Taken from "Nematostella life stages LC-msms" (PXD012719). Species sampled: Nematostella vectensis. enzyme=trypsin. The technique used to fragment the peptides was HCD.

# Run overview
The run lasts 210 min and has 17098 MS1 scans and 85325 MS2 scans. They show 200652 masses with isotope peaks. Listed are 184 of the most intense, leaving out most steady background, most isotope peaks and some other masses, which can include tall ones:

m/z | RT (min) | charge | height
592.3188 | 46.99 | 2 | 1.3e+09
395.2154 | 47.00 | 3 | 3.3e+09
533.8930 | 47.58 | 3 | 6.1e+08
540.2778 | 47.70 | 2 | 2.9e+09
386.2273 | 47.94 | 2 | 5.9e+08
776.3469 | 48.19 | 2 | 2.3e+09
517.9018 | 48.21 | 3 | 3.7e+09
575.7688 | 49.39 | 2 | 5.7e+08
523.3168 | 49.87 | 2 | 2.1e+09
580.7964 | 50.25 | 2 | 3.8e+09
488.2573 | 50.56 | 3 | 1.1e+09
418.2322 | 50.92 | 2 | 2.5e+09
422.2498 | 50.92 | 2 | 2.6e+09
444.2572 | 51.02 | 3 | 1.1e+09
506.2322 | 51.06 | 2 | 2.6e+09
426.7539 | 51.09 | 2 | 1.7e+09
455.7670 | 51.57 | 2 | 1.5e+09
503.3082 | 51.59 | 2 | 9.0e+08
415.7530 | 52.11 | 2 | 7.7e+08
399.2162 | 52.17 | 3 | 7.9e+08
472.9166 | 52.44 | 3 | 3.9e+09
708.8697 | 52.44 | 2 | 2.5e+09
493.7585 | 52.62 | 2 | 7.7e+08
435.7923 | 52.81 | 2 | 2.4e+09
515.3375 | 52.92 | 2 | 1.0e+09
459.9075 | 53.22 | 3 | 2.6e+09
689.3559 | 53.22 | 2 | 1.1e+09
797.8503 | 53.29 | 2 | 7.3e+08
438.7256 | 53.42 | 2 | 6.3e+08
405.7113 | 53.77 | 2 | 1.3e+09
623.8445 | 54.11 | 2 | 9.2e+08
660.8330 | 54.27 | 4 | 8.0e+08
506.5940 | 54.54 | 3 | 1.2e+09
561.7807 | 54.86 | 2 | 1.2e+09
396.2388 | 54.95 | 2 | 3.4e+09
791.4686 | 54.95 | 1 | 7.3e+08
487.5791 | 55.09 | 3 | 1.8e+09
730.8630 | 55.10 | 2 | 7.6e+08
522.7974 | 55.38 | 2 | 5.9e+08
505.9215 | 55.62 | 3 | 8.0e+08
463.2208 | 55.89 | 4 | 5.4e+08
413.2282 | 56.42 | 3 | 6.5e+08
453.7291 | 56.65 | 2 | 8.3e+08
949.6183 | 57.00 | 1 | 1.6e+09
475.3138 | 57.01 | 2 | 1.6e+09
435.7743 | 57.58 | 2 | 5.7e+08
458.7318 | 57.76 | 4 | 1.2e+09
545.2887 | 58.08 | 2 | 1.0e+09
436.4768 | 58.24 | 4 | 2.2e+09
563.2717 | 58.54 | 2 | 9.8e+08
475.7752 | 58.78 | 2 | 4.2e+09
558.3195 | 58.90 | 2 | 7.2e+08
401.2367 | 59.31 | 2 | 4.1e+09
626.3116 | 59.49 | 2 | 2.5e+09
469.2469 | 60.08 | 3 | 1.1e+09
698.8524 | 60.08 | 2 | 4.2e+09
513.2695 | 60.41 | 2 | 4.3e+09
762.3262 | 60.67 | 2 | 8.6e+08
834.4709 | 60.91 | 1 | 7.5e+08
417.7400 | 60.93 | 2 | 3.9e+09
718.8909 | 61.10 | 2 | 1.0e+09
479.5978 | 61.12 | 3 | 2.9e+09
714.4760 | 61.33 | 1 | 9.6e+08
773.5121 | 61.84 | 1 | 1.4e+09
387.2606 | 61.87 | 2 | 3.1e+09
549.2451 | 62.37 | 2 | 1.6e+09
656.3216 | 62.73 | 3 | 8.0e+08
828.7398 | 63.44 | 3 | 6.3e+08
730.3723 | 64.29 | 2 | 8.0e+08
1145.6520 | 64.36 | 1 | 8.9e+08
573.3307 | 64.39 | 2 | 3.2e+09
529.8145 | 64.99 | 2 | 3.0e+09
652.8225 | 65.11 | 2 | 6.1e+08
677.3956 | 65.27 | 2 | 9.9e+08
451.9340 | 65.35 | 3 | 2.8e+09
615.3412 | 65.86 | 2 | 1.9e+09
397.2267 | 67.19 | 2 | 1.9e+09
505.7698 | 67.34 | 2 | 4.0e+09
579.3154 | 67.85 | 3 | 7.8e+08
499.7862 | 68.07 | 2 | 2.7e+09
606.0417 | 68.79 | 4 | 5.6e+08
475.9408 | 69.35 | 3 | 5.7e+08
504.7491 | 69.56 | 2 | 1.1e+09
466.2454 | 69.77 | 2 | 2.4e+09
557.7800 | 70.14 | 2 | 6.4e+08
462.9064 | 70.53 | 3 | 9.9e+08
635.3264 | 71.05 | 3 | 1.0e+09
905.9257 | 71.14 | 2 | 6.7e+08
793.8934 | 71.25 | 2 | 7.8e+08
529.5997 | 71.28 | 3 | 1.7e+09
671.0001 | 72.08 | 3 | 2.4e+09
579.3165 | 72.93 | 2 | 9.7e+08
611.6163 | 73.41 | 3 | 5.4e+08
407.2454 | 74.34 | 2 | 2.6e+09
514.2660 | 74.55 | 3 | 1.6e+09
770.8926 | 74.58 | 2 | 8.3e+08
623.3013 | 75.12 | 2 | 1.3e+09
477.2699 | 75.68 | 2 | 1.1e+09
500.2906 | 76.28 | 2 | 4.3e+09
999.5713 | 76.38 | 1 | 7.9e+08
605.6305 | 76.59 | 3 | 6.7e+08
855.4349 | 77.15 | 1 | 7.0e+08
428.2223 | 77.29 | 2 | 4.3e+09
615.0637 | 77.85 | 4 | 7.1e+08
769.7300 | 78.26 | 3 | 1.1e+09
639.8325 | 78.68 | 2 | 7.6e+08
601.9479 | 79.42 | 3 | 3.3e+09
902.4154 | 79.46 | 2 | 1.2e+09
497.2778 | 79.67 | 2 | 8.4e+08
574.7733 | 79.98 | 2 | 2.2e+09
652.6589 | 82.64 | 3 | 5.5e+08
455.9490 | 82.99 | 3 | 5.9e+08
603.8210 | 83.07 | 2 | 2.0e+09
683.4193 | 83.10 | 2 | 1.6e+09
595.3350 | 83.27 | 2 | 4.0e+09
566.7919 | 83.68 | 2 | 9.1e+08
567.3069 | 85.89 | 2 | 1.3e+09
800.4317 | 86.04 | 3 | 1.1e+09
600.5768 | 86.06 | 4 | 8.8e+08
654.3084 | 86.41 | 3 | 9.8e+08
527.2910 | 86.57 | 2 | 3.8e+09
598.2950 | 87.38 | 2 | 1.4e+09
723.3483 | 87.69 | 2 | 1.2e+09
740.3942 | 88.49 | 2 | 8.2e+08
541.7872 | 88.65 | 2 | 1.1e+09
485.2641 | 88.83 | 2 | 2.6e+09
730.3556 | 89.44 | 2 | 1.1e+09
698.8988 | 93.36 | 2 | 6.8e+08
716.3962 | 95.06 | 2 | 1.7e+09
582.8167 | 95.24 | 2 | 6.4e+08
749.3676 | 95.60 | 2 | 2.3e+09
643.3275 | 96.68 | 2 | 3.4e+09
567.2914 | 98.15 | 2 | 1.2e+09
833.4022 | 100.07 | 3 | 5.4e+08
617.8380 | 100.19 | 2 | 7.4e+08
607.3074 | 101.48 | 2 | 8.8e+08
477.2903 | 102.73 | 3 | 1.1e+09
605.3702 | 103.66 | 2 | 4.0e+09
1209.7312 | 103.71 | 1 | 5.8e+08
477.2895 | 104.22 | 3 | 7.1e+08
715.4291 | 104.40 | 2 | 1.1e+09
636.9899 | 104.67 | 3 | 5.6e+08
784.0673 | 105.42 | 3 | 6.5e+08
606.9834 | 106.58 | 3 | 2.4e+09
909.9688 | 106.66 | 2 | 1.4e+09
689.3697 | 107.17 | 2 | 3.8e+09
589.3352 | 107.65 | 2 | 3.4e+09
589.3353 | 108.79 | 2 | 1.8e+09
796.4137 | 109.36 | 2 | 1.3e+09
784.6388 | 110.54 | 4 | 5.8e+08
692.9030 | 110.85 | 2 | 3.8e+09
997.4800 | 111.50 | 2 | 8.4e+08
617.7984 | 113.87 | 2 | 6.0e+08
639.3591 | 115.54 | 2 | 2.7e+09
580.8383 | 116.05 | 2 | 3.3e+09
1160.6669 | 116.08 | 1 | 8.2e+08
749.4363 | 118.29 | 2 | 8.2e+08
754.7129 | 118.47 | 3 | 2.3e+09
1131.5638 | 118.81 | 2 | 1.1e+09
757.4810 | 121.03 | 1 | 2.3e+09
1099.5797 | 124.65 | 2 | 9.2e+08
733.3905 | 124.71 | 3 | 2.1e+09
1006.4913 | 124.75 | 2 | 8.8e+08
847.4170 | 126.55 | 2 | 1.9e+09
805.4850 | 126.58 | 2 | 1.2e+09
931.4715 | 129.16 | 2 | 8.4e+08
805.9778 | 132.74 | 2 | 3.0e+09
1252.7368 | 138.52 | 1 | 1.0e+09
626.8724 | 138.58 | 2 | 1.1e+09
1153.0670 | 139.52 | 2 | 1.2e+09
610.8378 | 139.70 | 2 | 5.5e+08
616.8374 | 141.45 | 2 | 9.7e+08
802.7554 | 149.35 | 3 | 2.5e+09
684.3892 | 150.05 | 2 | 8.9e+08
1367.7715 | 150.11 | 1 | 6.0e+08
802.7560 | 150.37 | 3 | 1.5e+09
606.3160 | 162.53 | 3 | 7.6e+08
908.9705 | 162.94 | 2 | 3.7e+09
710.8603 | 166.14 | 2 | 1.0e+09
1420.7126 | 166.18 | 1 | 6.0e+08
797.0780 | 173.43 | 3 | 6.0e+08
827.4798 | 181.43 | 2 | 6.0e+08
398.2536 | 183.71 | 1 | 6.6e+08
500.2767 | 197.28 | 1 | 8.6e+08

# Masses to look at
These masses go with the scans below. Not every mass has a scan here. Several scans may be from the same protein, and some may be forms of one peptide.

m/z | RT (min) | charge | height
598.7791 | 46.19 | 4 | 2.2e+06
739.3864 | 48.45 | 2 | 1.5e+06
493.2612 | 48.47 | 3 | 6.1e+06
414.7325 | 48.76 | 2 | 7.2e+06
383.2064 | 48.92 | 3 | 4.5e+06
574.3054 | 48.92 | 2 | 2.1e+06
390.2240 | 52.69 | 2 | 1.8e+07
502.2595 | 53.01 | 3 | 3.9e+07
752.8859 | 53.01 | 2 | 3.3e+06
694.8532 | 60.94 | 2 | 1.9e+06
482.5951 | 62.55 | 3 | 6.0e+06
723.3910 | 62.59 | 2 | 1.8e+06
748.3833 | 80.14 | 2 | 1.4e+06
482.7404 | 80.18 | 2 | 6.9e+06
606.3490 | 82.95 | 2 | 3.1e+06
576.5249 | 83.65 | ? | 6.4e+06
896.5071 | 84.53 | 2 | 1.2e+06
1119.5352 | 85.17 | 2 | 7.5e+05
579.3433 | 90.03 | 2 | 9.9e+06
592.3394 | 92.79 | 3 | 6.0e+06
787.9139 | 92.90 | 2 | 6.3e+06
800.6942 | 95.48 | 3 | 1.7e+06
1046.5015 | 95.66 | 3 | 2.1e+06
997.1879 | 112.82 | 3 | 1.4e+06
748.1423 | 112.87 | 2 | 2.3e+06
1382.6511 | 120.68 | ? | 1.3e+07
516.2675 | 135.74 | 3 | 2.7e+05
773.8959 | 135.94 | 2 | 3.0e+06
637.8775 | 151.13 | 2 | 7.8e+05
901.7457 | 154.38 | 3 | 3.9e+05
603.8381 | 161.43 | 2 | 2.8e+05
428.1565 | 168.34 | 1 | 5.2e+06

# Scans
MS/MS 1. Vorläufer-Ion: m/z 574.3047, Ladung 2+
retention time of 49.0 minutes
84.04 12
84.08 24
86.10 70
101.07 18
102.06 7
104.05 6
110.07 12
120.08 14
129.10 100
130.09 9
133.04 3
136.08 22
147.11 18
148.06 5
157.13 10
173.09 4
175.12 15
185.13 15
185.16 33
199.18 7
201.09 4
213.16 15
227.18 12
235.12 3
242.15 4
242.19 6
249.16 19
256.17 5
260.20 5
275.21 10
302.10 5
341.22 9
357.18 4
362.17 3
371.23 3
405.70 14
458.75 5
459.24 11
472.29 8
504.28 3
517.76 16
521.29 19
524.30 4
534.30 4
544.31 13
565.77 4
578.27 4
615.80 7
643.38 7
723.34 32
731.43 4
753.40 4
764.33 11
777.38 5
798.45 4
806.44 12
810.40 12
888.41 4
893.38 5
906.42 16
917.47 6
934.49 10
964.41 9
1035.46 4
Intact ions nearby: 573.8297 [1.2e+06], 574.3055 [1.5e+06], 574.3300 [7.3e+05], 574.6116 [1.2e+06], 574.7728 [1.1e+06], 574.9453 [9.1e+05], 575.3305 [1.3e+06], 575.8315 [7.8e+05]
Sequences that fit:
* IKEEEMQIK: 0.99
From: Band 7 domain-containing protein (NEMVEDRAFT_v1g160746, A7RMZ4)
Peaks accounted for:
  129.10 y1-H2O
  86.10 L/I immonium
  84.08 K-NH3 immonium
  147.11 y1
  101.07 Q immonium
  906.42 y7
  517.76 y8++
  84.04 E-H2O immonium
  130.09 y1-NH3
  102.06 E immonium
  242.19 b2
  104.05 M immonium
  777.38 y6
  260.20 y2
  888.41 b7
  371.23 b3

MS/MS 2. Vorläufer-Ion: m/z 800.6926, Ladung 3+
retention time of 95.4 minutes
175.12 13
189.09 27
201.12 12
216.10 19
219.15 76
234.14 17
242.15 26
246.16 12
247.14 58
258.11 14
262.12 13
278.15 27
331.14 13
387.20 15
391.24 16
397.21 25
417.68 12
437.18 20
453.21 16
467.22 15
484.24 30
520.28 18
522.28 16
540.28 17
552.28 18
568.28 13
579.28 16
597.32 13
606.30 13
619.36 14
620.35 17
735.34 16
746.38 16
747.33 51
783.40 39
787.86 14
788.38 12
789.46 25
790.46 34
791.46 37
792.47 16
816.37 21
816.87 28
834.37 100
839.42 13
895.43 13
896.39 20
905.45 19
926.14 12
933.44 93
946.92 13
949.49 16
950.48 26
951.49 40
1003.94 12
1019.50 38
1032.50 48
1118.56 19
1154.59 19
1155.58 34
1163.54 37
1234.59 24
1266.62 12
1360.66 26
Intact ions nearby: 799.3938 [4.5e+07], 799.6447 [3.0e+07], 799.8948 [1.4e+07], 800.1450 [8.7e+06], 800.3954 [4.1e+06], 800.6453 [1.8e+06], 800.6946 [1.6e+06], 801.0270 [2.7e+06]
Sequences that fit:
* VFFNTC(+57.02)GPNEAMVVSGC(+57.02)FHAR: 0.99
From: Band 7 domain-containing protein (NEMVEDRAFT_v1g160746, A7RMZ4)
Peaks accounted for:
  834.37 y7
  933.44 y8
  219.15 a2
  247.14 b2
  747.33 y6
  1032.50 y9
  1163.54 y10
  816.87 y15++ M+1
  1234.59 y11
  816.37 y15++
  896.39 y16++
  467.22 y8++
  787.86 y14++
  175.12 y1
  946.92 y17++
  417.68 y7++
  246.16 y2
  1003.94 y18++

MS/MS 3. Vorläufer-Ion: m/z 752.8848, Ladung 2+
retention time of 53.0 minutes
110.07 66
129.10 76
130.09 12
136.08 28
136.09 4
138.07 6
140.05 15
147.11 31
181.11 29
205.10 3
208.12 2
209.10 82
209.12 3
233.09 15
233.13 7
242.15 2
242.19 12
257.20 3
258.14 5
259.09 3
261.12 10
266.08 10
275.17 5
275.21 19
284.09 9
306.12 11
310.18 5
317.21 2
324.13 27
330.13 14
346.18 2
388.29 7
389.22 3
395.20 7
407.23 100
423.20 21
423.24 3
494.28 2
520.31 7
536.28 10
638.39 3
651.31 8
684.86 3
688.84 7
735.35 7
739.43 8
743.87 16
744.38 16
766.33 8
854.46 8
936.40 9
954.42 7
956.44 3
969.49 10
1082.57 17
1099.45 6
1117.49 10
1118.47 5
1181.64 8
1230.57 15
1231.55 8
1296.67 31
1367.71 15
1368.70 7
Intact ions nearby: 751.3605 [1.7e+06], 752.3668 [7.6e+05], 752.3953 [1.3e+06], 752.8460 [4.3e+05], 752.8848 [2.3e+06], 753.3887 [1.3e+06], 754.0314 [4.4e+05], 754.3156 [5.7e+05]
Sequences that fit:
* HADVIDDTSYLKK: 0.99
From: Prohibitin (NEMVEDRAFT_v1g242223, A7S1L7)
Peaks accounted for:
  209.10 b2
  129.10 y1-H2O
  110.07 H immonium
  1296.67 y11
  147.11 y1
  181.11 a2
  136.08 Y immonium
  324.13 b3
  423.20 b4
  275.21 y2
  1082.57 y9
  744.38 parent-NH3++
  743.87 parent-H2O++
  1367.71 y12
  1230.57 b11
  242.19 internal LK
  130.09 y1-NH3
  306.12 b3-H2O
  969.49 y8
  1117.49 b10
  536.28 b5
  936.40 b9-H2O
  766.33 b7
  739.43 y6
  651.31 b6
  1181.64 y10
  854.46 y7
  388.29 y3
  395.20 a4
  954.42 b9
  1099.45 b10-H2O
  257.20 y2-H2O
  638.39 y5

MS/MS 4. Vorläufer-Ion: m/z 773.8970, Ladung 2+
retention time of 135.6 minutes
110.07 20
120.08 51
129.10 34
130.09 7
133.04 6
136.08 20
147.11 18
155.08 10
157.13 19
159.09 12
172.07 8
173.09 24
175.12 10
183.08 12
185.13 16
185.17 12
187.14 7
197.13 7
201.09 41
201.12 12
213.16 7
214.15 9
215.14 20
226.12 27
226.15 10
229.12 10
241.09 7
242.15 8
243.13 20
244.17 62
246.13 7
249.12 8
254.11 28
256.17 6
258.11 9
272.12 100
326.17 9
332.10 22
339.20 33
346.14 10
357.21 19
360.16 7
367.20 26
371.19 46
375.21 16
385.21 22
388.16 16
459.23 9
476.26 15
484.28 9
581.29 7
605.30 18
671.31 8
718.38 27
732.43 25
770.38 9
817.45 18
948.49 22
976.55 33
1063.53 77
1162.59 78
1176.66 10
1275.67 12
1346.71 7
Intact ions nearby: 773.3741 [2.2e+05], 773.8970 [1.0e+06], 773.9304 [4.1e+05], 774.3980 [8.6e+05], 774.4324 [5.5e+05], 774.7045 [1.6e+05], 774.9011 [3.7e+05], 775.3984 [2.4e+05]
Sequences that fit:
* EAAIVDMVLETMPK: 0.99
From: Band 7 domain-containing protein (NEMVEDRAFT_v1g160746, A7RMZ4)
Peaks accounted for:
  272.12 b3
  1162.59 y10
  244.17 y2
  201.09 b2
  129.10 y1-H2O
  254.11 b3-H2O
  718.38 y6
  367.20 b4-H2O
  173.09 a2
  948.49 y8
  385.21 b4
  243.13 internal LE
  215.14 internal LE-CO
  357.21 a4
  157.13 internal AI-CO
  817.45 y7
  605.30 y5
  147.11 y1
  375.21 y3
  185.13 internal AI
  476.26 y4
  1275.67 y11
  183.08 b2-H2O
  185.17 internal IV-CO
  226.15 y2-H2O
  346.14 internal VDM
  484.28 b5
  459.23 y4-NH3
  130.09 y1-NH3
  213.16 internal IV
  581.29 b6-H2O
  1346.71 y12
  256.17 internal AAI

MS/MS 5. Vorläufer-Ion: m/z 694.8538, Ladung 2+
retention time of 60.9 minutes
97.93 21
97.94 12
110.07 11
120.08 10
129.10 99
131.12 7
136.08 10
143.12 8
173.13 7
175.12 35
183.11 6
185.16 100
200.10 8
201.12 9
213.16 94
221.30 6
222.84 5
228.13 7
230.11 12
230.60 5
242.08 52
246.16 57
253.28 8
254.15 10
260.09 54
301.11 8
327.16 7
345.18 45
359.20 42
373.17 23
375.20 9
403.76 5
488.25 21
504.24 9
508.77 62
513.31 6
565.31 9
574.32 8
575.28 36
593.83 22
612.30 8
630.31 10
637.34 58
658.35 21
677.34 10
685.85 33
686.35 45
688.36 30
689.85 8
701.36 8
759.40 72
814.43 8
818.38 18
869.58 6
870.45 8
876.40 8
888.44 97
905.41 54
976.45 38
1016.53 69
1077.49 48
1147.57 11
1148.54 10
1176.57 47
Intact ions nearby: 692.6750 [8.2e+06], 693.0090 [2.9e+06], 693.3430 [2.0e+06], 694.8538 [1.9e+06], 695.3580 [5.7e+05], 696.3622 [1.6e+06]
Sequences that fit:
* DSGIKEAIAEEAR: 0.99
From: Band 7 domain-containing protein (NEMVEDRAFT_v1g160746, A7RMZ4)
Peaks accounted for:
  888.44 y8
  759.40 y7
  1016.53 y9
  508.77 y9++
  637.34 y12++
  246.16 y2
  260.09 b3
  242.08 b3-H2O
  686.35 parent-NH3++
  345.18 a4
  575.28 y5
  175.12 y1
  685.85 parent-H2O++
  688.36 y6
  373.17 b4
  593.83 y11++
  630.31 b6
  375.20 y3
  565.31 y10++
  504.24 y4
  814.43 b8
  612.30 b6-H2O
  701.36 b7
  870.45 y8-H2O

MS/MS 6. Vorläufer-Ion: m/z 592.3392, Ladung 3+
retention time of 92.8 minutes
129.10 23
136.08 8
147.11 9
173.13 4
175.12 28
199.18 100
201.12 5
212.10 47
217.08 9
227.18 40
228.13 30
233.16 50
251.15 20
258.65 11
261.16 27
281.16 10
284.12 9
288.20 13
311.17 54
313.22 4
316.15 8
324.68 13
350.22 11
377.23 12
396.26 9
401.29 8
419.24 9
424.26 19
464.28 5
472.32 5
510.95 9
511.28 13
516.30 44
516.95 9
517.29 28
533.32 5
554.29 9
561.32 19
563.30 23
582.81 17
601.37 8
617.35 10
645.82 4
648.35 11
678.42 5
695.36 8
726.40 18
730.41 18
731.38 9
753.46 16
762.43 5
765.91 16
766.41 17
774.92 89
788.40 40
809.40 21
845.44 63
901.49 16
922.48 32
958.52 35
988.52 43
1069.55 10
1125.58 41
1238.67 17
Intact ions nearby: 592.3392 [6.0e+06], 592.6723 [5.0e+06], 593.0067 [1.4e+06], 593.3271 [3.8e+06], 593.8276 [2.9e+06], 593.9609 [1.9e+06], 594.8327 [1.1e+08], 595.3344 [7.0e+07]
Sequences that fit:
* ILPNVLHSIGNTPMIR: 0.99
From: cystathionine beta-synthase (NEMVEDRAFT_v1g165248, A7S1D2)
Peaks accounted for:
  199.18 a2
  774.92 y14++
  311.17 internal PNV
  212.10 internal PN
  516.30 y4
  988.52 y9
  1125.58 y10
  227.18 b2
  788.40 y7
  175.12 y1
  563.30 y10++
  251.15 internal LH
  561.32 internal PNVLH
  424.26 internal LPNV
  726.40 y13++
  766.41 y14-NH3++
  1238.67 y11
  901.49 y8
  765.91 y14-H2O++
  288.20 y2
  648.35 internal PNVLHS
  258.65 y4++
  350.22 internal VLH
  617.35 y5
  419.24 y3
  731.38 y6
  554.29 y10-H2O++
  516.95 y14+++
  201.12 internal SI
  173.13 internal SI-CO

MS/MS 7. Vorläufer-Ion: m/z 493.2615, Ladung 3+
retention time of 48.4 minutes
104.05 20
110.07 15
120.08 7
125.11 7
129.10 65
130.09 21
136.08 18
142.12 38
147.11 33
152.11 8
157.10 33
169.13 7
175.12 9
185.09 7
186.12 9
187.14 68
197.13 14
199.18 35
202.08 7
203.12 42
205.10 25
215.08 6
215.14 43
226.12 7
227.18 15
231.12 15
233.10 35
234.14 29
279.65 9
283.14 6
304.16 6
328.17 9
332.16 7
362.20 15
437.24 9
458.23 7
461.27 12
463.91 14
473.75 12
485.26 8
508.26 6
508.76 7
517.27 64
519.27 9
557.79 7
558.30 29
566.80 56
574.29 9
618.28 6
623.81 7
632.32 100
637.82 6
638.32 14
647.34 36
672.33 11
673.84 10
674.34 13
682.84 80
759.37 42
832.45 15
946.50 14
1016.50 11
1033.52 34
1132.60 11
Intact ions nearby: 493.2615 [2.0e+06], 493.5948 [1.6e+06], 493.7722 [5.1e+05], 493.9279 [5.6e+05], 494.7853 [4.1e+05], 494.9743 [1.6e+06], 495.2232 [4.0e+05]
Sequences that fit:
* ITMVSNGKGEVGASK: 0.99
From: Band 7 domain-containing protein (NEMVEDRAFT_v1g160746, A7RMZ4)
Peaks accounted for:
  632.32 y13++
  682.84 y14++
  187.14 a2
  129.10 y1-H2O
  517.27 y11++
  566.80 y12++
  215.14 b2
  203.12 internal MV-CO
  647.34 y7
  233.10 internal TM
  1033.52 y11
  157.10 internal VG
  147.11 y1
  234.14 y2
  205.10 internal TM-CO
  130.09 y1-NH3
  104.05 M immonium
  832.45 y9
  362.20 y4
  231.12 internal MV
  946.50 y10
  197.13 b2-H2O
  674.34 y14-NH3++
  461.27 y5
  473.75 y10++
  1132.60 y12
  1016.50 y11-NH3
  673.84 y14-H2O++
  328.17 b3-H2O
  186.12 internal GK
  508.76 y11-NH3++
  557.79 y12-H2O++
  332.16 internal TMV
  202.08 internal SN
  623.81 y13-NH3++
  215.08 internal TM-H2O
  508.26 y11-H2O++

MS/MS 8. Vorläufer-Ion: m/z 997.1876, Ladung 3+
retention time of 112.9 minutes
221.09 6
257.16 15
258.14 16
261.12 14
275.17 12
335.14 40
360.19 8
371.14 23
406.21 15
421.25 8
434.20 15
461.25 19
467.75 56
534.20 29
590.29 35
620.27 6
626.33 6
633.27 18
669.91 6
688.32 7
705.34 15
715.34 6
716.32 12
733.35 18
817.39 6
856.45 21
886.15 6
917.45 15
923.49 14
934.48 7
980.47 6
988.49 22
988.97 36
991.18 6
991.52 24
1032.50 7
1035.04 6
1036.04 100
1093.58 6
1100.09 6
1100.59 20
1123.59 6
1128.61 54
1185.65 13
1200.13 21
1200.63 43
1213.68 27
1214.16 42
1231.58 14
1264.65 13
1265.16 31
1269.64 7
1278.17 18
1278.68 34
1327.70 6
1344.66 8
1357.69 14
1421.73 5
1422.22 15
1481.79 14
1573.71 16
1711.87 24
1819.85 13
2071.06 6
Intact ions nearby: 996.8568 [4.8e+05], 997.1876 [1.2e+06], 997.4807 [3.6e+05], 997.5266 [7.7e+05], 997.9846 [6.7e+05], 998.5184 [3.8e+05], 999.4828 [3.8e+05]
Sequences that fit:
* GYNVEGIGKPYVPVVLDRDLVDEWQK at M+1: 0.99
From: cystathionine beta-synthase (NEMVEDRAFT_v1g165248, A7S1D2)
Peaks accounted for:
  1036.04 y17++
  1128.61 y19++
  1200.63 b22++ M+1
  335.14 b3
  590.29 y4
  1265.16 b23++ M+1
  991.52 parent-NH3+++ M+1
  1711.87 y14
  856.45 y14++
  1200.13 b22++
  1100.59 y18++ M+1
  461.25 y3
  1278.17 y22++
  733.35 b7
  258.14 y2-NH3
  434.20 b4
  1422.22 b25++ M+1
  406.21 a4
  257.16 y2-H2O
  261.12 internal PY
  1357.69 b24++
  923.49 y24+++
  1264.65 b23++
  275.17 y2
  716.32 b7-NH3
  360.19 internal PYV
  1032.50 y8
  1327.70 y23++
  221.09 b2
  620.27 b6
  991.18 parent-NH3+++
  2071.06 y17
  715.34 b7-H2O
  1100.09 y18++
  1421.73 b25++

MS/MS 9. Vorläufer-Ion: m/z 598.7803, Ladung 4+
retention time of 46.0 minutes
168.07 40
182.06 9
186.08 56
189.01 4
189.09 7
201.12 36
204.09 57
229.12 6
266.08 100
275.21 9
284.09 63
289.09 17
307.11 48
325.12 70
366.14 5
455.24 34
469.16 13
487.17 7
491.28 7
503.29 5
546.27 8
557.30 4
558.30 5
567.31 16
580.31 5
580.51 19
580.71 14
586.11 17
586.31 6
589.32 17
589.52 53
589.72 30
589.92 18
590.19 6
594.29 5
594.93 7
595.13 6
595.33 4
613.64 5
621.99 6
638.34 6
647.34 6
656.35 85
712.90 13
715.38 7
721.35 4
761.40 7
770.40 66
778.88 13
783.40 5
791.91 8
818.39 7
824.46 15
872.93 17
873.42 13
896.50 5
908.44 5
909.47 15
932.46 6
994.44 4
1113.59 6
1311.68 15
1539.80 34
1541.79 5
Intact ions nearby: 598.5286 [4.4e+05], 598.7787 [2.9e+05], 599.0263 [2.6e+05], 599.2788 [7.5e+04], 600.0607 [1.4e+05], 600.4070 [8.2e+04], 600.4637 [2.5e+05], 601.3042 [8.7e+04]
Sequences that fit:
* TSGENSATSPHFHEPPPDKNNK at M+1: 0.90
From: cystathionine beta-synthase (NEMVEDRAFT_v1g165248, A7S1D2)
Peaks accounted for:
  455.24 y8++
  872.93 y15++
  909.47 y8
  778.88 y13++
  189.09 b2
  715.38 y6
  908.44 y16++
  503.29 y4
  721.35 y12-H2O++

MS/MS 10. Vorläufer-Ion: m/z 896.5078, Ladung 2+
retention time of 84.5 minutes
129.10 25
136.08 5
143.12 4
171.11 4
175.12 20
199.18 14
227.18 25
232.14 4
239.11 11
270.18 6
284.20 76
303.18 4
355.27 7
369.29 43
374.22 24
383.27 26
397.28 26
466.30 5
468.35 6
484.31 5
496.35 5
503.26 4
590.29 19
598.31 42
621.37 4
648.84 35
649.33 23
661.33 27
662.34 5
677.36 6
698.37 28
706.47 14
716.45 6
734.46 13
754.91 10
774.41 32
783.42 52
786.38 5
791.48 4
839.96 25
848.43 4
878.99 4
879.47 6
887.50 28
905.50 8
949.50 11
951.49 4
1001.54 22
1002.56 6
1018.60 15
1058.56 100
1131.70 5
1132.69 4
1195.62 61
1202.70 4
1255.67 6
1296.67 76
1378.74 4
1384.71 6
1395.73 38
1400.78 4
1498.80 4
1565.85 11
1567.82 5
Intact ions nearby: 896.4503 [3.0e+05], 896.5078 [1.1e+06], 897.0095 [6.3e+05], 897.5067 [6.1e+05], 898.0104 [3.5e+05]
Sequences that fit:
* ILGIVTHGNLLASEAAGR: 0.99
From: cystathionine beta-synthase (NEMVEDRAFT_v1g165248, A7S1D2)
Peaks accounted for:
  1058.56 y11
  284.20 b3
  1296.67 y13
  1195.62 y12
  783.42 y16++
  369.29 a4
  598.31 y12++
  1395.73 y14
  648.84 y13++
  774.41 y8
  698.37 y14++
  887.50 y9
  661.33 y7
  383.27 internal LGIV
  397.28 b4
  839.96 y17++
  227.18 b2
  374.22 y4
  1001.54 y10
  175.12 y1
  590.29 y6
  1018.60 b10
  199.18 a2
  706.47 a7
  734.46 b7
  1565.85 y16
  239.11 internal TH
  754.91 y15++
  270.18 internal GIV
  468.35 a5
  716.45 b7-H2O
  496.35 b5
  1131.70 b11
  791.48 b8
  503.26 y5
  232.14 y2
  171.11 internal LG
  143.12 internal LG-CO
  1400.78 b14-H2O
  303.18 y3

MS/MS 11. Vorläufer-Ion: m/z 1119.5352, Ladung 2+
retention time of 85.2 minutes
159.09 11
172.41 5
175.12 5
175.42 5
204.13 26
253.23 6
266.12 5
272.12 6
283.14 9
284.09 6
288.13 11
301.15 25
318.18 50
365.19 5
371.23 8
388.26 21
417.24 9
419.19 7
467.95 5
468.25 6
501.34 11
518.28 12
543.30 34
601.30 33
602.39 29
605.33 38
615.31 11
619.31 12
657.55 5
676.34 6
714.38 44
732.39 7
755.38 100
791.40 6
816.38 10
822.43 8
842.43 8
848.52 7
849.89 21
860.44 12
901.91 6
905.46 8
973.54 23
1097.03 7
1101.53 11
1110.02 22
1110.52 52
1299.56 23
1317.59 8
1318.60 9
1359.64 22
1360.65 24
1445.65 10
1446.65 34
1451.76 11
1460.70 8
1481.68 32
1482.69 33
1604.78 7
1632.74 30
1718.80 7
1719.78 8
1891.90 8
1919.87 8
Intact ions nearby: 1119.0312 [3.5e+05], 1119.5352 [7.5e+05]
Sequences that fit:
* TWVRPDGPTFC(+57.02)QWSTVNGK at M+2: 0.80
* TWVRPDGPTFC(+57.02)Q(+0.98)WSTVNGK at M+1: 0.15
A deamidated peptide is hard to tell from a heavier isotope of the unmodified one.
From: cystathionine beta-synthase (NEMVEDRAFT_v1g165248, A7S1D2)
Peaks accounted for under the best match:
  755.38 b6
  1110.52 parent-NH3++ M+1
  318.18 y3
  605.33 y6
  543.30 b4
  1446.65 b12 M+1
  1482.69 y13 M+1
  1481.68 y13
  204.13 y2
  301.15 y3-NH3
  1110.02 parent-NH3++
  159.09 W immonium
  288.13 b2
  1445.65 b12
  816.38 b13++
  417.24 y4
  1318.60 b11 M+1
  1317.59 b11
  1718.80 b14
  901.91 b15-NH3++
  791.40 y7

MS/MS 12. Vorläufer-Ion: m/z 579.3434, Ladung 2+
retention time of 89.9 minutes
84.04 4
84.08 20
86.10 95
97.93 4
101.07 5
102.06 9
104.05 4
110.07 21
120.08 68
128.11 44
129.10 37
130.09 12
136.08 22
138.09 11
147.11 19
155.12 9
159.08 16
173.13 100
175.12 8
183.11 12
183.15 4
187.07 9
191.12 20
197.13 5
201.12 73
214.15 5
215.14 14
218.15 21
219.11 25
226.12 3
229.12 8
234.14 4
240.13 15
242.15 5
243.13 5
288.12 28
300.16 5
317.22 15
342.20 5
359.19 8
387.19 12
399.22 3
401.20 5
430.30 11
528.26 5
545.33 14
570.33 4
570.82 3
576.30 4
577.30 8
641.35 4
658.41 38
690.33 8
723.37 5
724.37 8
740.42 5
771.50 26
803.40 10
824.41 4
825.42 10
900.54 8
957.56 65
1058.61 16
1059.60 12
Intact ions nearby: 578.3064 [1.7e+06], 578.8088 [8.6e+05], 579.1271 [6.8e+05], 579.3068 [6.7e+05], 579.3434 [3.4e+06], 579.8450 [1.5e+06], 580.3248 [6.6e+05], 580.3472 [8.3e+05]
Sequences that fit:
* VTGEILDIVAK: 0.99
From: Band 7 domain-containing protein (NEMVEDRAFT_v1g160746, A7RMZ4)
Peaks accounted for:
  173.13 a2
  86.10 L/I immonium
  201.12 b2
  957.56 y9
  658.41 y6
  129.10 y1-H2O
  288.12 internal TGE
  771.50 y7
  218.15 y2
  84.08 K-NH3 immonium
  147.11 y1
  1058.61 y10
  159.08 internal TG
  240.13 b3-H2O
  317.22 y3
  215.14 internal EI-CO
  545.33 y5
  130.09 y1-NH3
  387.19 b4
  183.11 b2-H2O
  430.30 y4
  102.06 E immonium
  187.07 internal GE
  900.54 y8
  359.19 a4
  229.12 internal LD
  401.20 internal TGEI
  243.13 internal EI
  342.20 internal ILD
  300.16 internal GEI
  84.04 E-H2O immonium
  399.22 internal DIVA

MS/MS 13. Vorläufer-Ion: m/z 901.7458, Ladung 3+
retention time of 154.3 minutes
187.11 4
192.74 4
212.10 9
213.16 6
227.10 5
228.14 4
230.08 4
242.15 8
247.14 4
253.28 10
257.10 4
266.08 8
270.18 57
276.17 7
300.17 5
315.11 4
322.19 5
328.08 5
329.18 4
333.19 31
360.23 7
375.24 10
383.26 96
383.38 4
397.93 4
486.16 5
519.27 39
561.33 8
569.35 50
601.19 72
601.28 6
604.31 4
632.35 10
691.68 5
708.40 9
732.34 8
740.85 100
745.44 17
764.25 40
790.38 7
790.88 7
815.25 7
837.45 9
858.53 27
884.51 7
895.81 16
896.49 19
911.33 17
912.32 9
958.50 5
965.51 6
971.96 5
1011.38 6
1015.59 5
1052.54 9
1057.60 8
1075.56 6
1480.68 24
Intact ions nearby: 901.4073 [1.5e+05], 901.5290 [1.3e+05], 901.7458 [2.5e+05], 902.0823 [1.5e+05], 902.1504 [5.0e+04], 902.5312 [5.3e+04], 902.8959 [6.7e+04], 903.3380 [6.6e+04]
Sequences that fit:
* C(+39.99)LDNDYFVLVPGC(+57.02)DSQEFSVVTR: 0.70
* something unlisted: 0.30
From: cystathionine beta-synthase (NEMVEDRAFT_v1g165248, A7S1D2), if the peptide is right
Peaks accounted for:
  601.19 b5
  764.25 b6
  911.33 b7
  375.24 y3
  837.45 y7
  708.40 y6
  1052.54 y9
  732.34 y13-H2O++
  561.33 y5
  790.88 y14++
  276.17 y2
  360.23 internal FVL
  965.51 y8
  486.16 b4
  315.11 internal PGC(+57.02)
  257.10 b2

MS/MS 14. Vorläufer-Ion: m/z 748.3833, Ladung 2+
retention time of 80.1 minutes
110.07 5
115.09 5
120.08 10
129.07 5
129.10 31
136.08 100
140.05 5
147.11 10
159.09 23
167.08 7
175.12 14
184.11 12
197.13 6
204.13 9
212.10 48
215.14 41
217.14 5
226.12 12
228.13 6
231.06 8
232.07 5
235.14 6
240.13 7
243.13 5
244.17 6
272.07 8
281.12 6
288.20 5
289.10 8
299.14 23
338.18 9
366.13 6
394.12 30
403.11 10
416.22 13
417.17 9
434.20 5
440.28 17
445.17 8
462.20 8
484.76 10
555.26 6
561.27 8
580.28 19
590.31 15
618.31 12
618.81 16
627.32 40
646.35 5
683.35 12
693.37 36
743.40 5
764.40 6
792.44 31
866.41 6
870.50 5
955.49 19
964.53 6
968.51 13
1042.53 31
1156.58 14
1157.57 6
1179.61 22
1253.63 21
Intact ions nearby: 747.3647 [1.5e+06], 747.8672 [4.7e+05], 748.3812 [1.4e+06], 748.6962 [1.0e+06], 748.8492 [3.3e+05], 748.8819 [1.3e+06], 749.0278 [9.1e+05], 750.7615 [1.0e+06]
Sequences that fit:
* EIPNSYVLNQYR: 0.99
From: cystathionine beta-synthase (NEMVEDRAFT_v1g165248, A7S1D2)
Peaks accounted for:
  136.08 Y immonium
  212.10 internal PN
  215.14 a2
  627.32 y10++
  693.37 y5
  792.44 y6
  1042.53 y8
  299.14 internal PNS
  1253.63 y10
  955.49 y7
  580.28 y4
  618.81 y10-NH3++
  175.12 y1
  1156.58 y9
  184.11 internal PN-CO
  618.31 y10-H2O++
  338.18 y2
  561.27 internal PNSYV
  462.20 internal PNSY
  228.13 internal LN
  281.12 internal PNS-H2O
  243.13 b2

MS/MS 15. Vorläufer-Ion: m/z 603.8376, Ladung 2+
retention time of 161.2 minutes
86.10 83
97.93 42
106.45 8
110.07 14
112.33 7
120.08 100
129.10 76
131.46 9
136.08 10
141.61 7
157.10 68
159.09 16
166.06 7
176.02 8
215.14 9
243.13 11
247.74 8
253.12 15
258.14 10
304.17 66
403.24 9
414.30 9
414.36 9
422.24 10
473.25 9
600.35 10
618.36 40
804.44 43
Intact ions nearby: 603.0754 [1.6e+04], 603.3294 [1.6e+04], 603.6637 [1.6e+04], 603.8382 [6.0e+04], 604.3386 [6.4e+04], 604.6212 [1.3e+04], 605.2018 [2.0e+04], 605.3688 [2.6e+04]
Sequences that fit:
* (+43.01)-IFVWPVFQK: 0.90
From: Band 7 domain-containing protein (NEMVEDRAFT_v1g160746, A7RMZ4)
Peaks accounted for:
  120.08 F immonium
  86.10 L/I immonium
  129.10 a1
  157.10 b1
  304.17 b2
  804.44 y6
  618.36 y5
  159.09 W immonium
  422.24 y3
  258.14 y2-NH3
  403.24 b3

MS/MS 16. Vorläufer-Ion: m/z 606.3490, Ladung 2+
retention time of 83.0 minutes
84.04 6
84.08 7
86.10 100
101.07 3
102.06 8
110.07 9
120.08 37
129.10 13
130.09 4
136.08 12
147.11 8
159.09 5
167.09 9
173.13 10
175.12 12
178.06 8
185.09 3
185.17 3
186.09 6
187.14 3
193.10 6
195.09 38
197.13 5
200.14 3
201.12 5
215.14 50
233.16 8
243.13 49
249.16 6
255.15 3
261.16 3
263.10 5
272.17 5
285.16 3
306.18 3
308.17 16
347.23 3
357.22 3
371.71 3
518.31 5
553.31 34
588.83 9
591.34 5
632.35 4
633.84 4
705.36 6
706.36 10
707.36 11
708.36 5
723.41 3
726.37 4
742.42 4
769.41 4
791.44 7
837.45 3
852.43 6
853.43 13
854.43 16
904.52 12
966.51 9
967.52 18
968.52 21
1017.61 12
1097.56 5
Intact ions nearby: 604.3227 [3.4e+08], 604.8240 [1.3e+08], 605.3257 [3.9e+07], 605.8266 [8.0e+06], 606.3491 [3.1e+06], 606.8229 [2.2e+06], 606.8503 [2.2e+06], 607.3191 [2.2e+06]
Sequences that fit:
* GHLLNFIIER: 0.90
From: cystathionine beta-synthase (NEMVEDRAFT_v1g165248, A7S1D2)
Peaks accounted for:
  86.10 L/I immonium
  195.09 b2
  120.08 F immonium
  308.17 b3
  1017.61 y8
  175.12 y1
  904.52 y7
  110.07 H immonium
  167.09 a2
  102.06 E immonium
  791.44 y6
  84.04 E-H2O immonium

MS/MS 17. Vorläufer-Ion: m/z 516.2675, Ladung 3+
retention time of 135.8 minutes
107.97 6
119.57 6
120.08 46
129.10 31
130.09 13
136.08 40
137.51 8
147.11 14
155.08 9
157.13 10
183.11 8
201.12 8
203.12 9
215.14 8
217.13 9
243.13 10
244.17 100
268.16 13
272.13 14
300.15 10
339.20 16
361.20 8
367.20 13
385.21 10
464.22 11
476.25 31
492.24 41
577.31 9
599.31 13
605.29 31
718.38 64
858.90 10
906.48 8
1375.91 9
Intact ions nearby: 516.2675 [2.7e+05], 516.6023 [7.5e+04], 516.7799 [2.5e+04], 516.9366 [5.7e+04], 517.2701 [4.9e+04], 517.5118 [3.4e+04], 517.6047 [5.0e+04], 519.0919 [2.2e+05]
The same neutral mass as scan 4, at another charge and at about the same time. Recurring here: scan 4's b3, b4, y1, y2, y4, y5 and y6.
Sequences that fit:
* EAAIVDMVLETMPK: 0.99
From: Band 7 domain-containing protein (NEMVEDRAFT_v1g160746, A7RMZ4)
Peaks accounted for:
  244.17 y2
  718.38 y6
  476.25 y4
  129.10 y1-H2O
  605.29 y5
  147.11 y1
  272.13 b3
  599.31 b6
  367.20 b4-H2O
  130.09 y1-NH3
  385.21 b4
  243.13 internal LE
  215.14 internal LE-CO

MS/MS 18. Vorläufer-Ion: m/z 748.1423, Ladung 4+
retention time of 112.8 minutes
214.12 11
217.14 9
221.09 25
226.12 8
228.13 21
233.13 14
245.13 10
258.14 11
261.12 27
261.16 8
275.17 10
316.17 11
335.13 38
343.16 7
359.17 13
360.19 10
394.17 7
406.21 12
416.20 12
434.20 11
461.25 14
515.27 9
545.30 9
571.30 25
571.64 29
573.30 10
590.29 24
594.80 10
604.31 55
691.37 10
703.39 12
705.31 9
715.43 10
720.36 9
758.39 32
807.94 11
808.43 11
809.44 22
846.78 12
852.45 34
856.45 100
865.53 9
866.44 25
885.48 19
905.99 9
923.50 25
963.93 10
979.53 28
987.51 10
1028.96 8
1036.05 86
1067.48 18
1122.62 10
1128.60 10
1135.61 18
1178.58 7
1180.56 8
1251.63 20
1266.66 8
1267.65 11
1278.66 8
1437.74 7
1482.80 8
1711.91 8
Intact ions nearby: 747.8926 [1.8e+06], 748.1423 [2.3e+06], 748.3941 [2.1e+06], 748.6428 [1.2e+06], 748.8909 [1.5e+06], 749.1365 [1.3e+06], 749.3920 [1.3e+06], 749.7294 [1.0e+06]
Sequences that fit:
* GYNVEGIGKPYVPVVLDRDLVDEWQK at M+1: 0.99
From: cystathionine beta-synthase (NEMVEDRAFT_v1g165248, A7S1D2)
Peaks accounted for:
  856.45 y14++
  1036.05 y17++
  335.13 b3
  852.45 y22+++
  758.39 y12++
  571.64 y14+++ M+1
  261.12 internal PY
  923.50 y24+++
  571.30 y14+++
  221.09 b2
  590.29 y4
  809.44 y21+++
  228.13 internal GIG
  885.48 y23+++
  461.25 y3
  233.13 internal PY-CO
  406.21 a4
  416.20 b4-H2O
  214.12 internal NV
  258.14 y2-NH3
  807.94 y13++
  434.20 b4
  594.80 y9++
  1128.60 y19++
  275.17 y2
  987.51 y16++
  905.99 y15++
  1711.91 y14
  1178.58 b11
  343.16 internal NVE

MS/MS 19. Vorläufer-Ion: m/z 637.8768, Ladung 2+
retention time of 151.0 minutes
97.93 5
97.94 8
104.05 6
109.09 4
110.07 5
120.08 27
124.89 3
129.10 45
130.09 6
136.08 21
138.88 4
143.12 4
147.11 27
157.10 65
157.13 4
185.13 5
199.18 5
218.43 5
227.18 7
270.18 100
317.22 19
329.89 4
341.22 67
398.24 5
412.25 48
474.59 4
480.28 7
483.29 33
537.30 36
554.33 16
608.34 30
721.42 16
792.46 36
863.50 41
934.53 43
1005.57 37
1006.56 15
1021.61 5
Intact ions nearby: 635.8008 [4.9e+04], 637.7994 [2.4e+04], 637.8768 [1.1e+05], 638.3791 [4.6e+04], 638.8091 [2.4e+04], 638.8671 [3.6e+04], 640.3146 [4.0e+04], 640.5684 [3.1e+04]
Sequences that fit:
* (+43.01)-LLAAAALAGYGIK: 0.90
From: Prohibitin (NEMVEDRAFT_v1g242223, A7S1L7)
Peaks accounted for:
  270.18 b2
  341.22 b3
  157.10 b1
  412.25 b4
  129.10 a1
  934.53 y10
  863.50 y9
  1005.57 y11
  792.46 y8
  537.30 y5
  483.29 b5
  608.34 y6
  147.11 y1
  136.08 Y immonium
  317.22 y3
  721.42 y7
  554.33 b6
  480.28 y4
  130.09 y1-NH3
  185.13 internal LA
  157.13 internal LA-CO

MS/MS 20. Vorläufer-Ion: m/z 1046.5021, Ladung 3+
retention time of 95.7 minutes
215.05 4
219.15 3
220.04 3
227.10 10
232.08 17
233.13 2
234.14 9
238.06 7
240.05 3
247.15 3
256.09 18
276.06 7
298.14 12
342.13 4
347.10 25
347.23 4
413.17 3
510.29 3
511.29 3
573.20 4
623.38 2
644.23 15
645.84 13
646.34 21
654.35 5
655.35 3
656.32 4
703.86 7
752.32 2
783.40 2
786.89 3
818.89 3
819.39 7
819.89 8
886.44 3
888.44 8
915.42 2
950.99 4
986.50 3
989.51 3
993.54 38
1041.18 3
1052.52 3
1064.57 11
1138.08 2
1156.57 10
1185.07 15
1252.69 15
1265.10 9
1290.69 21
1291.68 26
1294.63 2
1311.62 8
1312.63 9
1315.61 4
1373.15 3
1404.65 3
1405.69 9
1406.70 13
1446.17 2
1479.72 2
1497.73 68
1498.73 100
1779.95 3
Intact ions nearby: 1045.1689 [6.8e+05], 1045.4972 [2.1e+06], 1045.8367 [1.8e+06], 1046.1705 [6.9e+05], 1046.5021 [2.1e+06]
Against scan 2, this peptide measures about 737.43 Da heavier. Recurring here: that scan's b2. Moved by the same mass, divided by the ion's charge: scan 2's y14++ to 1156.57 (y22++ here), y15++ to 1185.07 (y23++ here), y16++ to 1265.10 (y24++ here), y17++ to 1315.61 (y25++ here).
Sequences that fit:
* VFFNTC(+57.02)GPNEAMVVSGC(+57.02)FHARPALVSGGR: 0.90
From: Band 7 domain-containing protein (NEMVEDRAFT_v1g160746, A7RMZ4)
Peaks accounted for:
  1185.07 y23++
  1156.57 y22++
  1265.10 y24++
  950.99 y18++
  1315.61 y25++
  219.15 a2
  986.50 y19++
  1373.15 b25-NH3++
  247.15 b2
  752.32 b6-NH3
  1446.17 y27++

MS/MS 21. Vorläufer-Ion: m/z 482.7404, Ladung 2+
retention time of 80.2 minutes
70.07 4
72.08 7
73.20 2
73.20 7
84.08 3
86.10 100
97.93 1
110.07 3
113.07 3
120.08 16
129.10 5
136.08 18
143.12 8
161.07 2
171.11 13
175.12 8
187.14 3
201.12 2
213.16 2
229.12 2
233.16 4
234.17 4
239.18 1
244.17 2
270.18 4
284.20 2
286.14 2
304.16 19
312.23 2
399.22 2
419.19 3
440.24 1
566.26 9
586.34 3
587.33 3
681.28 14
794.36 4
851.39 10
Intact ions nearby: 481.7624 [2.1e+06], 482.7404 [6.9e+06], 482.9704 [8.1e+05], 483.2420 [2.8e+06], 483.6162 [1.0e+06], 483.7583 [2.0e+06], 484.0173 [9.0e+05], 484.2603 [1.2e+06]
Sequences that fit:
* LGLDFDER: 0.99
From: Prohibitin (NEMVEDRAFT_v1g242223, A7S1L7)
Peaks accounted for:
  86.10 L/I immonium
  304.16 y2
  120.08 F immonium
  681.28 y5
  171.11 b2
  851.39 y7
  566.26 y4
  143.12 a2
  175.12 y1
  794.36 y6
  419.19 y3
  284.20 b3
  286.14 internal GLD
  229.12 internal LD
  201.12 internal LD-CO
  399.22 b4

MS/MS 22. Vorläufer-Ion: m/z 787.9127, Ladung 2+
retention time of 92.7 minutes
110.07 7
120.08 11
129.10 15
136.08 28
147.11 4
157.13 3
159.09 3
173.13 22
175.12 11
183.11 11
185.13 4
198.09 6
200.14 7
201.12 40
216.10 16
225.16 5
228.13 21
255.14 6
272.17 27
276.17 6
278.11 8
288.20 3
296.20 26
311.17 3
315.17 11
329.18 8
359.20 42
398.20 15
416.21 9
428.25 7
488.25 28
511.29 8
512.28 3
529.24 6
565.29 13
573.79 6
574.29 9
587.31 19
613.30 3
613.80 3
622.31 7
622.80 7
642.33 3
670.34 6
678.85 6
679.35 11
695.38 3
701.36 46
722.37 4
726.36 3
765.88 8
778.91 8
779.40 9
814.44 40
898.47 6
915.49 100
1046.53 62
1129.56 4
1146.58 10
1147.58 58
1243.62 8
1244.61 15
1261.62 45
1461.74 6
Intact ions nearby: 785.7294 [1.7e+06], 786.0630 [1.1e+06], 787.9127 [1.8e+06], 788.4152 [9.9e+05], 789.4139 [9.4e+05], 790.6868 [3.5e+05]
Sequences that fit:
* ISLNTMTLNVESPR: 0.99
From: Band 7 domain-containing protein (NEMVEDRAFT_v1g160746, A7RMZ4)
Peaks accounted for:
  915.49 y8
  1046.53 y9
  1147.58 y10
  701.36 y6
  1261.62 y11
  359.20 y3
  201.12 b2
  814.44 y7
  488.25 y4
  272.17 y2
  296.20 b3-H2O
  173.13 a2
  228.13 internal LN
  587.31 y5
  216.10 internal NT
  565.29 y10-H2O++
  679.35 y12-NH3++
  175.12 y1
  183.11 b2-H2O
  315.17 internal SLN
  416.21 internal SLNT
  779.40 parent-NH3++
  574.29 y10++
  329.18 internal LNT
  778.91 parent-H2O++
  1243.62 y11-H2O
  511.29 b5-H2O
  200.14 internal LN-CO
  622.80 y11-NH3++
  622.31 y11-H2O++
  428.25 b4
  678.85 y12-H2O++
  255.14 y2-NH3
  198.09 internal NT-H2O
  1461.74 y13
  898.47 y8-NH3
  722.37 y13-H2O++
  1129.56 y10-H2O
  311.17 internal LNT-H2O
  642.33 b6-H2O

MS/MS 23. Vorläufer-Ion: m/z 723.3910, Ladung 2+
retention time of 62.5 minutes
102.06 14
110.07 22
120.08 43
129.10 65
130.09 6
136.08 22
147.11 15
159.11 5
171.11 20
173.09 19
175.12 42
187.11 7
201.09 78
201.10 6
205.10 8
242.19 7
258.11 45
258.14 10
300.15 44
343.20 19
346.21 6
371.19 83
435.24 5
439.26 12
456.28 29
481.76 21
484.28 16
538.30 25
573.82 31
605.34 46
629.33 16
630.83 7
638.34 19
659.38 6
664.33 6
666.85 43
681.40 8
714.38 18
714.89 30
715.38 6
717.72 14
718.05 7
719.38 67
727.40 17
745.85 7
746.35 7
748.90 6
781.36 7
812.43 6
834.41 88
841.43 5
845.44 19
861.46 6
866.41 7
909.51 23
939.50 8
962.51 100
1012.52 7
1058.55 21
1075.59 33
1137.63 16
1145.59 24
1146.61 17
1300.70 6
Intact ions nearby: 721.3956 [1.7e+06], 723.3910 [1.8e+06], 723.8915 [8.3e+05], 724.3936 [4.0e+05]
Sequences that fit:
* LGEALKDNPGYLR: 0.99
From: Prohibitin (NEMVEDRAFT_v1g242223, A7S1L7)
Peaks accounted for:
  962.51 y8
  834.41 y7
  371.19 b4
  201.09 internal EA
  719.38 y6
  605.34 y5
  258.11 internal GEA
  300.15 b3
  666.85 y12++
  175.12 y1
  1075.59 y9
  573.82 y10++
  714.89 parent-NH3++
  456.28 a5
  538.30 y9++
  136.08 Y immonium
  481.76 y8++
  1058.55 y9-NH3
  171.11 b2
  343.20 a4
  173.09 internal EA-CO
  638.34 y11++
  714.38 parent-H2O++
  727.40 b7
  1146.61 y10
  484.28 b5
  629.33 y11-H2O++
  102.06 E immonium
  242.19 internal LK
  841.43 b8

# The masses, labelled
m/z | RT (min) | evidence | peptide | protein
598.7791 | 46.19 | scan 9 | TSGENSATSPHFHEPPPDKNNK at M+1 | cystathionine beta-synthase (A7S1D2)
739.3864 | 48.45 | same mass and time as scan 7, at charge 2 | ITMVSNGKGEVGASK | Band 7 domain-containing protein (A7RMZ4)
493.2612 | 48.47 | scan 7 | ITMVSNGKGEVGASK | Band 7 domain-containing protein (A7RMZ4)
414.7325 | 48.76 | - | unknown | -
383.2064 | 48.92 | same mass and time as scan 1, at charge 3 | IKEEEMQIK | Band 7 domain-containing protein (A7RMZ4)
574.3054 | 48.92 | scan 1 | IKEEEMQIK | Band 7 domain-containing protein (A7RMZ4)
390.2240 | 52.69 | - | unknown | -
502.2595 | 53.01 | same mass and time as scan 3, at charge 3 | HADVIDDTSYLKK | Prohibitin (A7S1L7)
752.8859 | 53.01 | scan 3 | HADVIDDTSYLKK | Prohibitin (A7S1L7)
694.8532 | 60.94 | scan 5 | DSGIKEAIAEEAR | Band 7 domain-containing protein (A7RMZ4)
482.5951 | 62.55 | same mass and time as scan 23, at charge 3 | LGEALKDNPGYLR | Prohibitin (A7S1L7)
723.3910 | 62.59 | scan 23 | LGEALKDNPGYLR | Prohibitin (A7S1L7)
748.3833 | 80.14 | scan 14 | EIPNSYVLNQYR | cystathionine beta-synthase (A7S1D2)
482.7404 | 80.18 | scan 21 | LGLDFDER | Prohibitin (A7S1L7)
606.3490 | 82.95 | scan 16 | GHLLNFIIER | cystathionine beta-synthase (A7S1D2)
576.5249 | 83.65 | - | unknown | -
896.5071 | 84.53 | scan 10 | ILGIVTHGNLLASEAAGR | cystathionine beta-synthase (A7S1D2)
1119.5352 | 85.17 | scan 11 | TWVRPDGPTFC(+57.02)QWSTVNGK at M+2 (uncertain) | cystathionine beta-synthase (A7S1D2)
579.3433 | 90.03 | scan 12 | VTGEILDIVAK | Band 7 domain-containing protein (A7RMZ4)
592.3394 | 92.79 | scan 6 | ILPNVLHSIGNTPMIR | cystathionine beta-synthase (A7S1D2)
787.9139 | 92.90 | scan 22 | ISLNTMTLNVESPR | Band 7 domain-containing protein (A7RMZ4)
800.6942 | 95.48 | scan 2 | VFFNTC(+57.02)GPNEAMVVSGC(+57.02)FHAR | Band 7 domain-containing protein (A7RMZ4)
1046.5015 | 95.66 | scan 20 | VFFNTC(+57.02)GPNEAMVVSGC(+57.02)FHARPALVSGGR | Band 7 domain-containing protein (A7RMZ4)
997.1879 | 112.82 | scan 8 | GYNVEGIGKPYVPVVLDRDLVDEWQK at M+1 | cystathionine beta-synthase (A7S1D2)
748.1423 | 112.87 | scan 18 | GYNVEGIGKPYVPVVLDRDLVDEWQK at M+1 | cystathionine beta-synthase (A7S1D2)
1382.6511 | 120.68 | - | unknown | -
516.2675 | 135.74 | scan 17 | EAAIVDMVLETMPK | Band 7 domain-containing protein (A7RMZ4)
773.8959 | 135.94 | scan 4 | EAAIVDMVLETMPK | Band 7 domain-containing protein (A7RMZ4)
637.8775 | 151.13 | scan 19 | (+43.01)-LLAAAALAGYGIK | Prohibitin (A7S1L7)
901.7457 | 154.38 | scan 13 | C(+39.99)LDNDYFVLVPGC(+57.02)DSQEFSVVTR (uncertain) | cystathionine beta-synthase (A7S1D2), if the peptide is right
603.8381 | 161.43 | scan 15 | (+43.01)-IFVWPVFQK | Band 7 domain-containing protein (A7RMZ4)
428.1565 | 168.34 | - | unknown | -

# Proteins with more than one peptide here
- Scans 1, 2, 4, 5, 7, 12, 15, 17, 20 and 22: 9 peptides of Band 7 domain-containing protein (NEMVEDRAFT_v1g160746, A7RMZ4). These scans cover residues 2-39, 43-56, 188-200, 251-259, 352-365 and 380-405 of its 428 residues.
- Scans 3, 19, 21 and 23: 4 peptides of Prohibitin (NEMVEDRAFT_v1g242223, A7S1L7). These scans cover residues 25-37, 123-130, 237-249 and 283-295 of its 297 residues.
- Scans 6, 8, 9, 10, 11, 14, 16 and 18: 7 peptides of cystathionine beta-synthase (NEMVEDRAFT_v1g165248, A7S1D2). These scans cover residues 22-78, 200-211, 289-314, 445-462 and 515-524 of its 530 residues. Scan 13 may belong here too.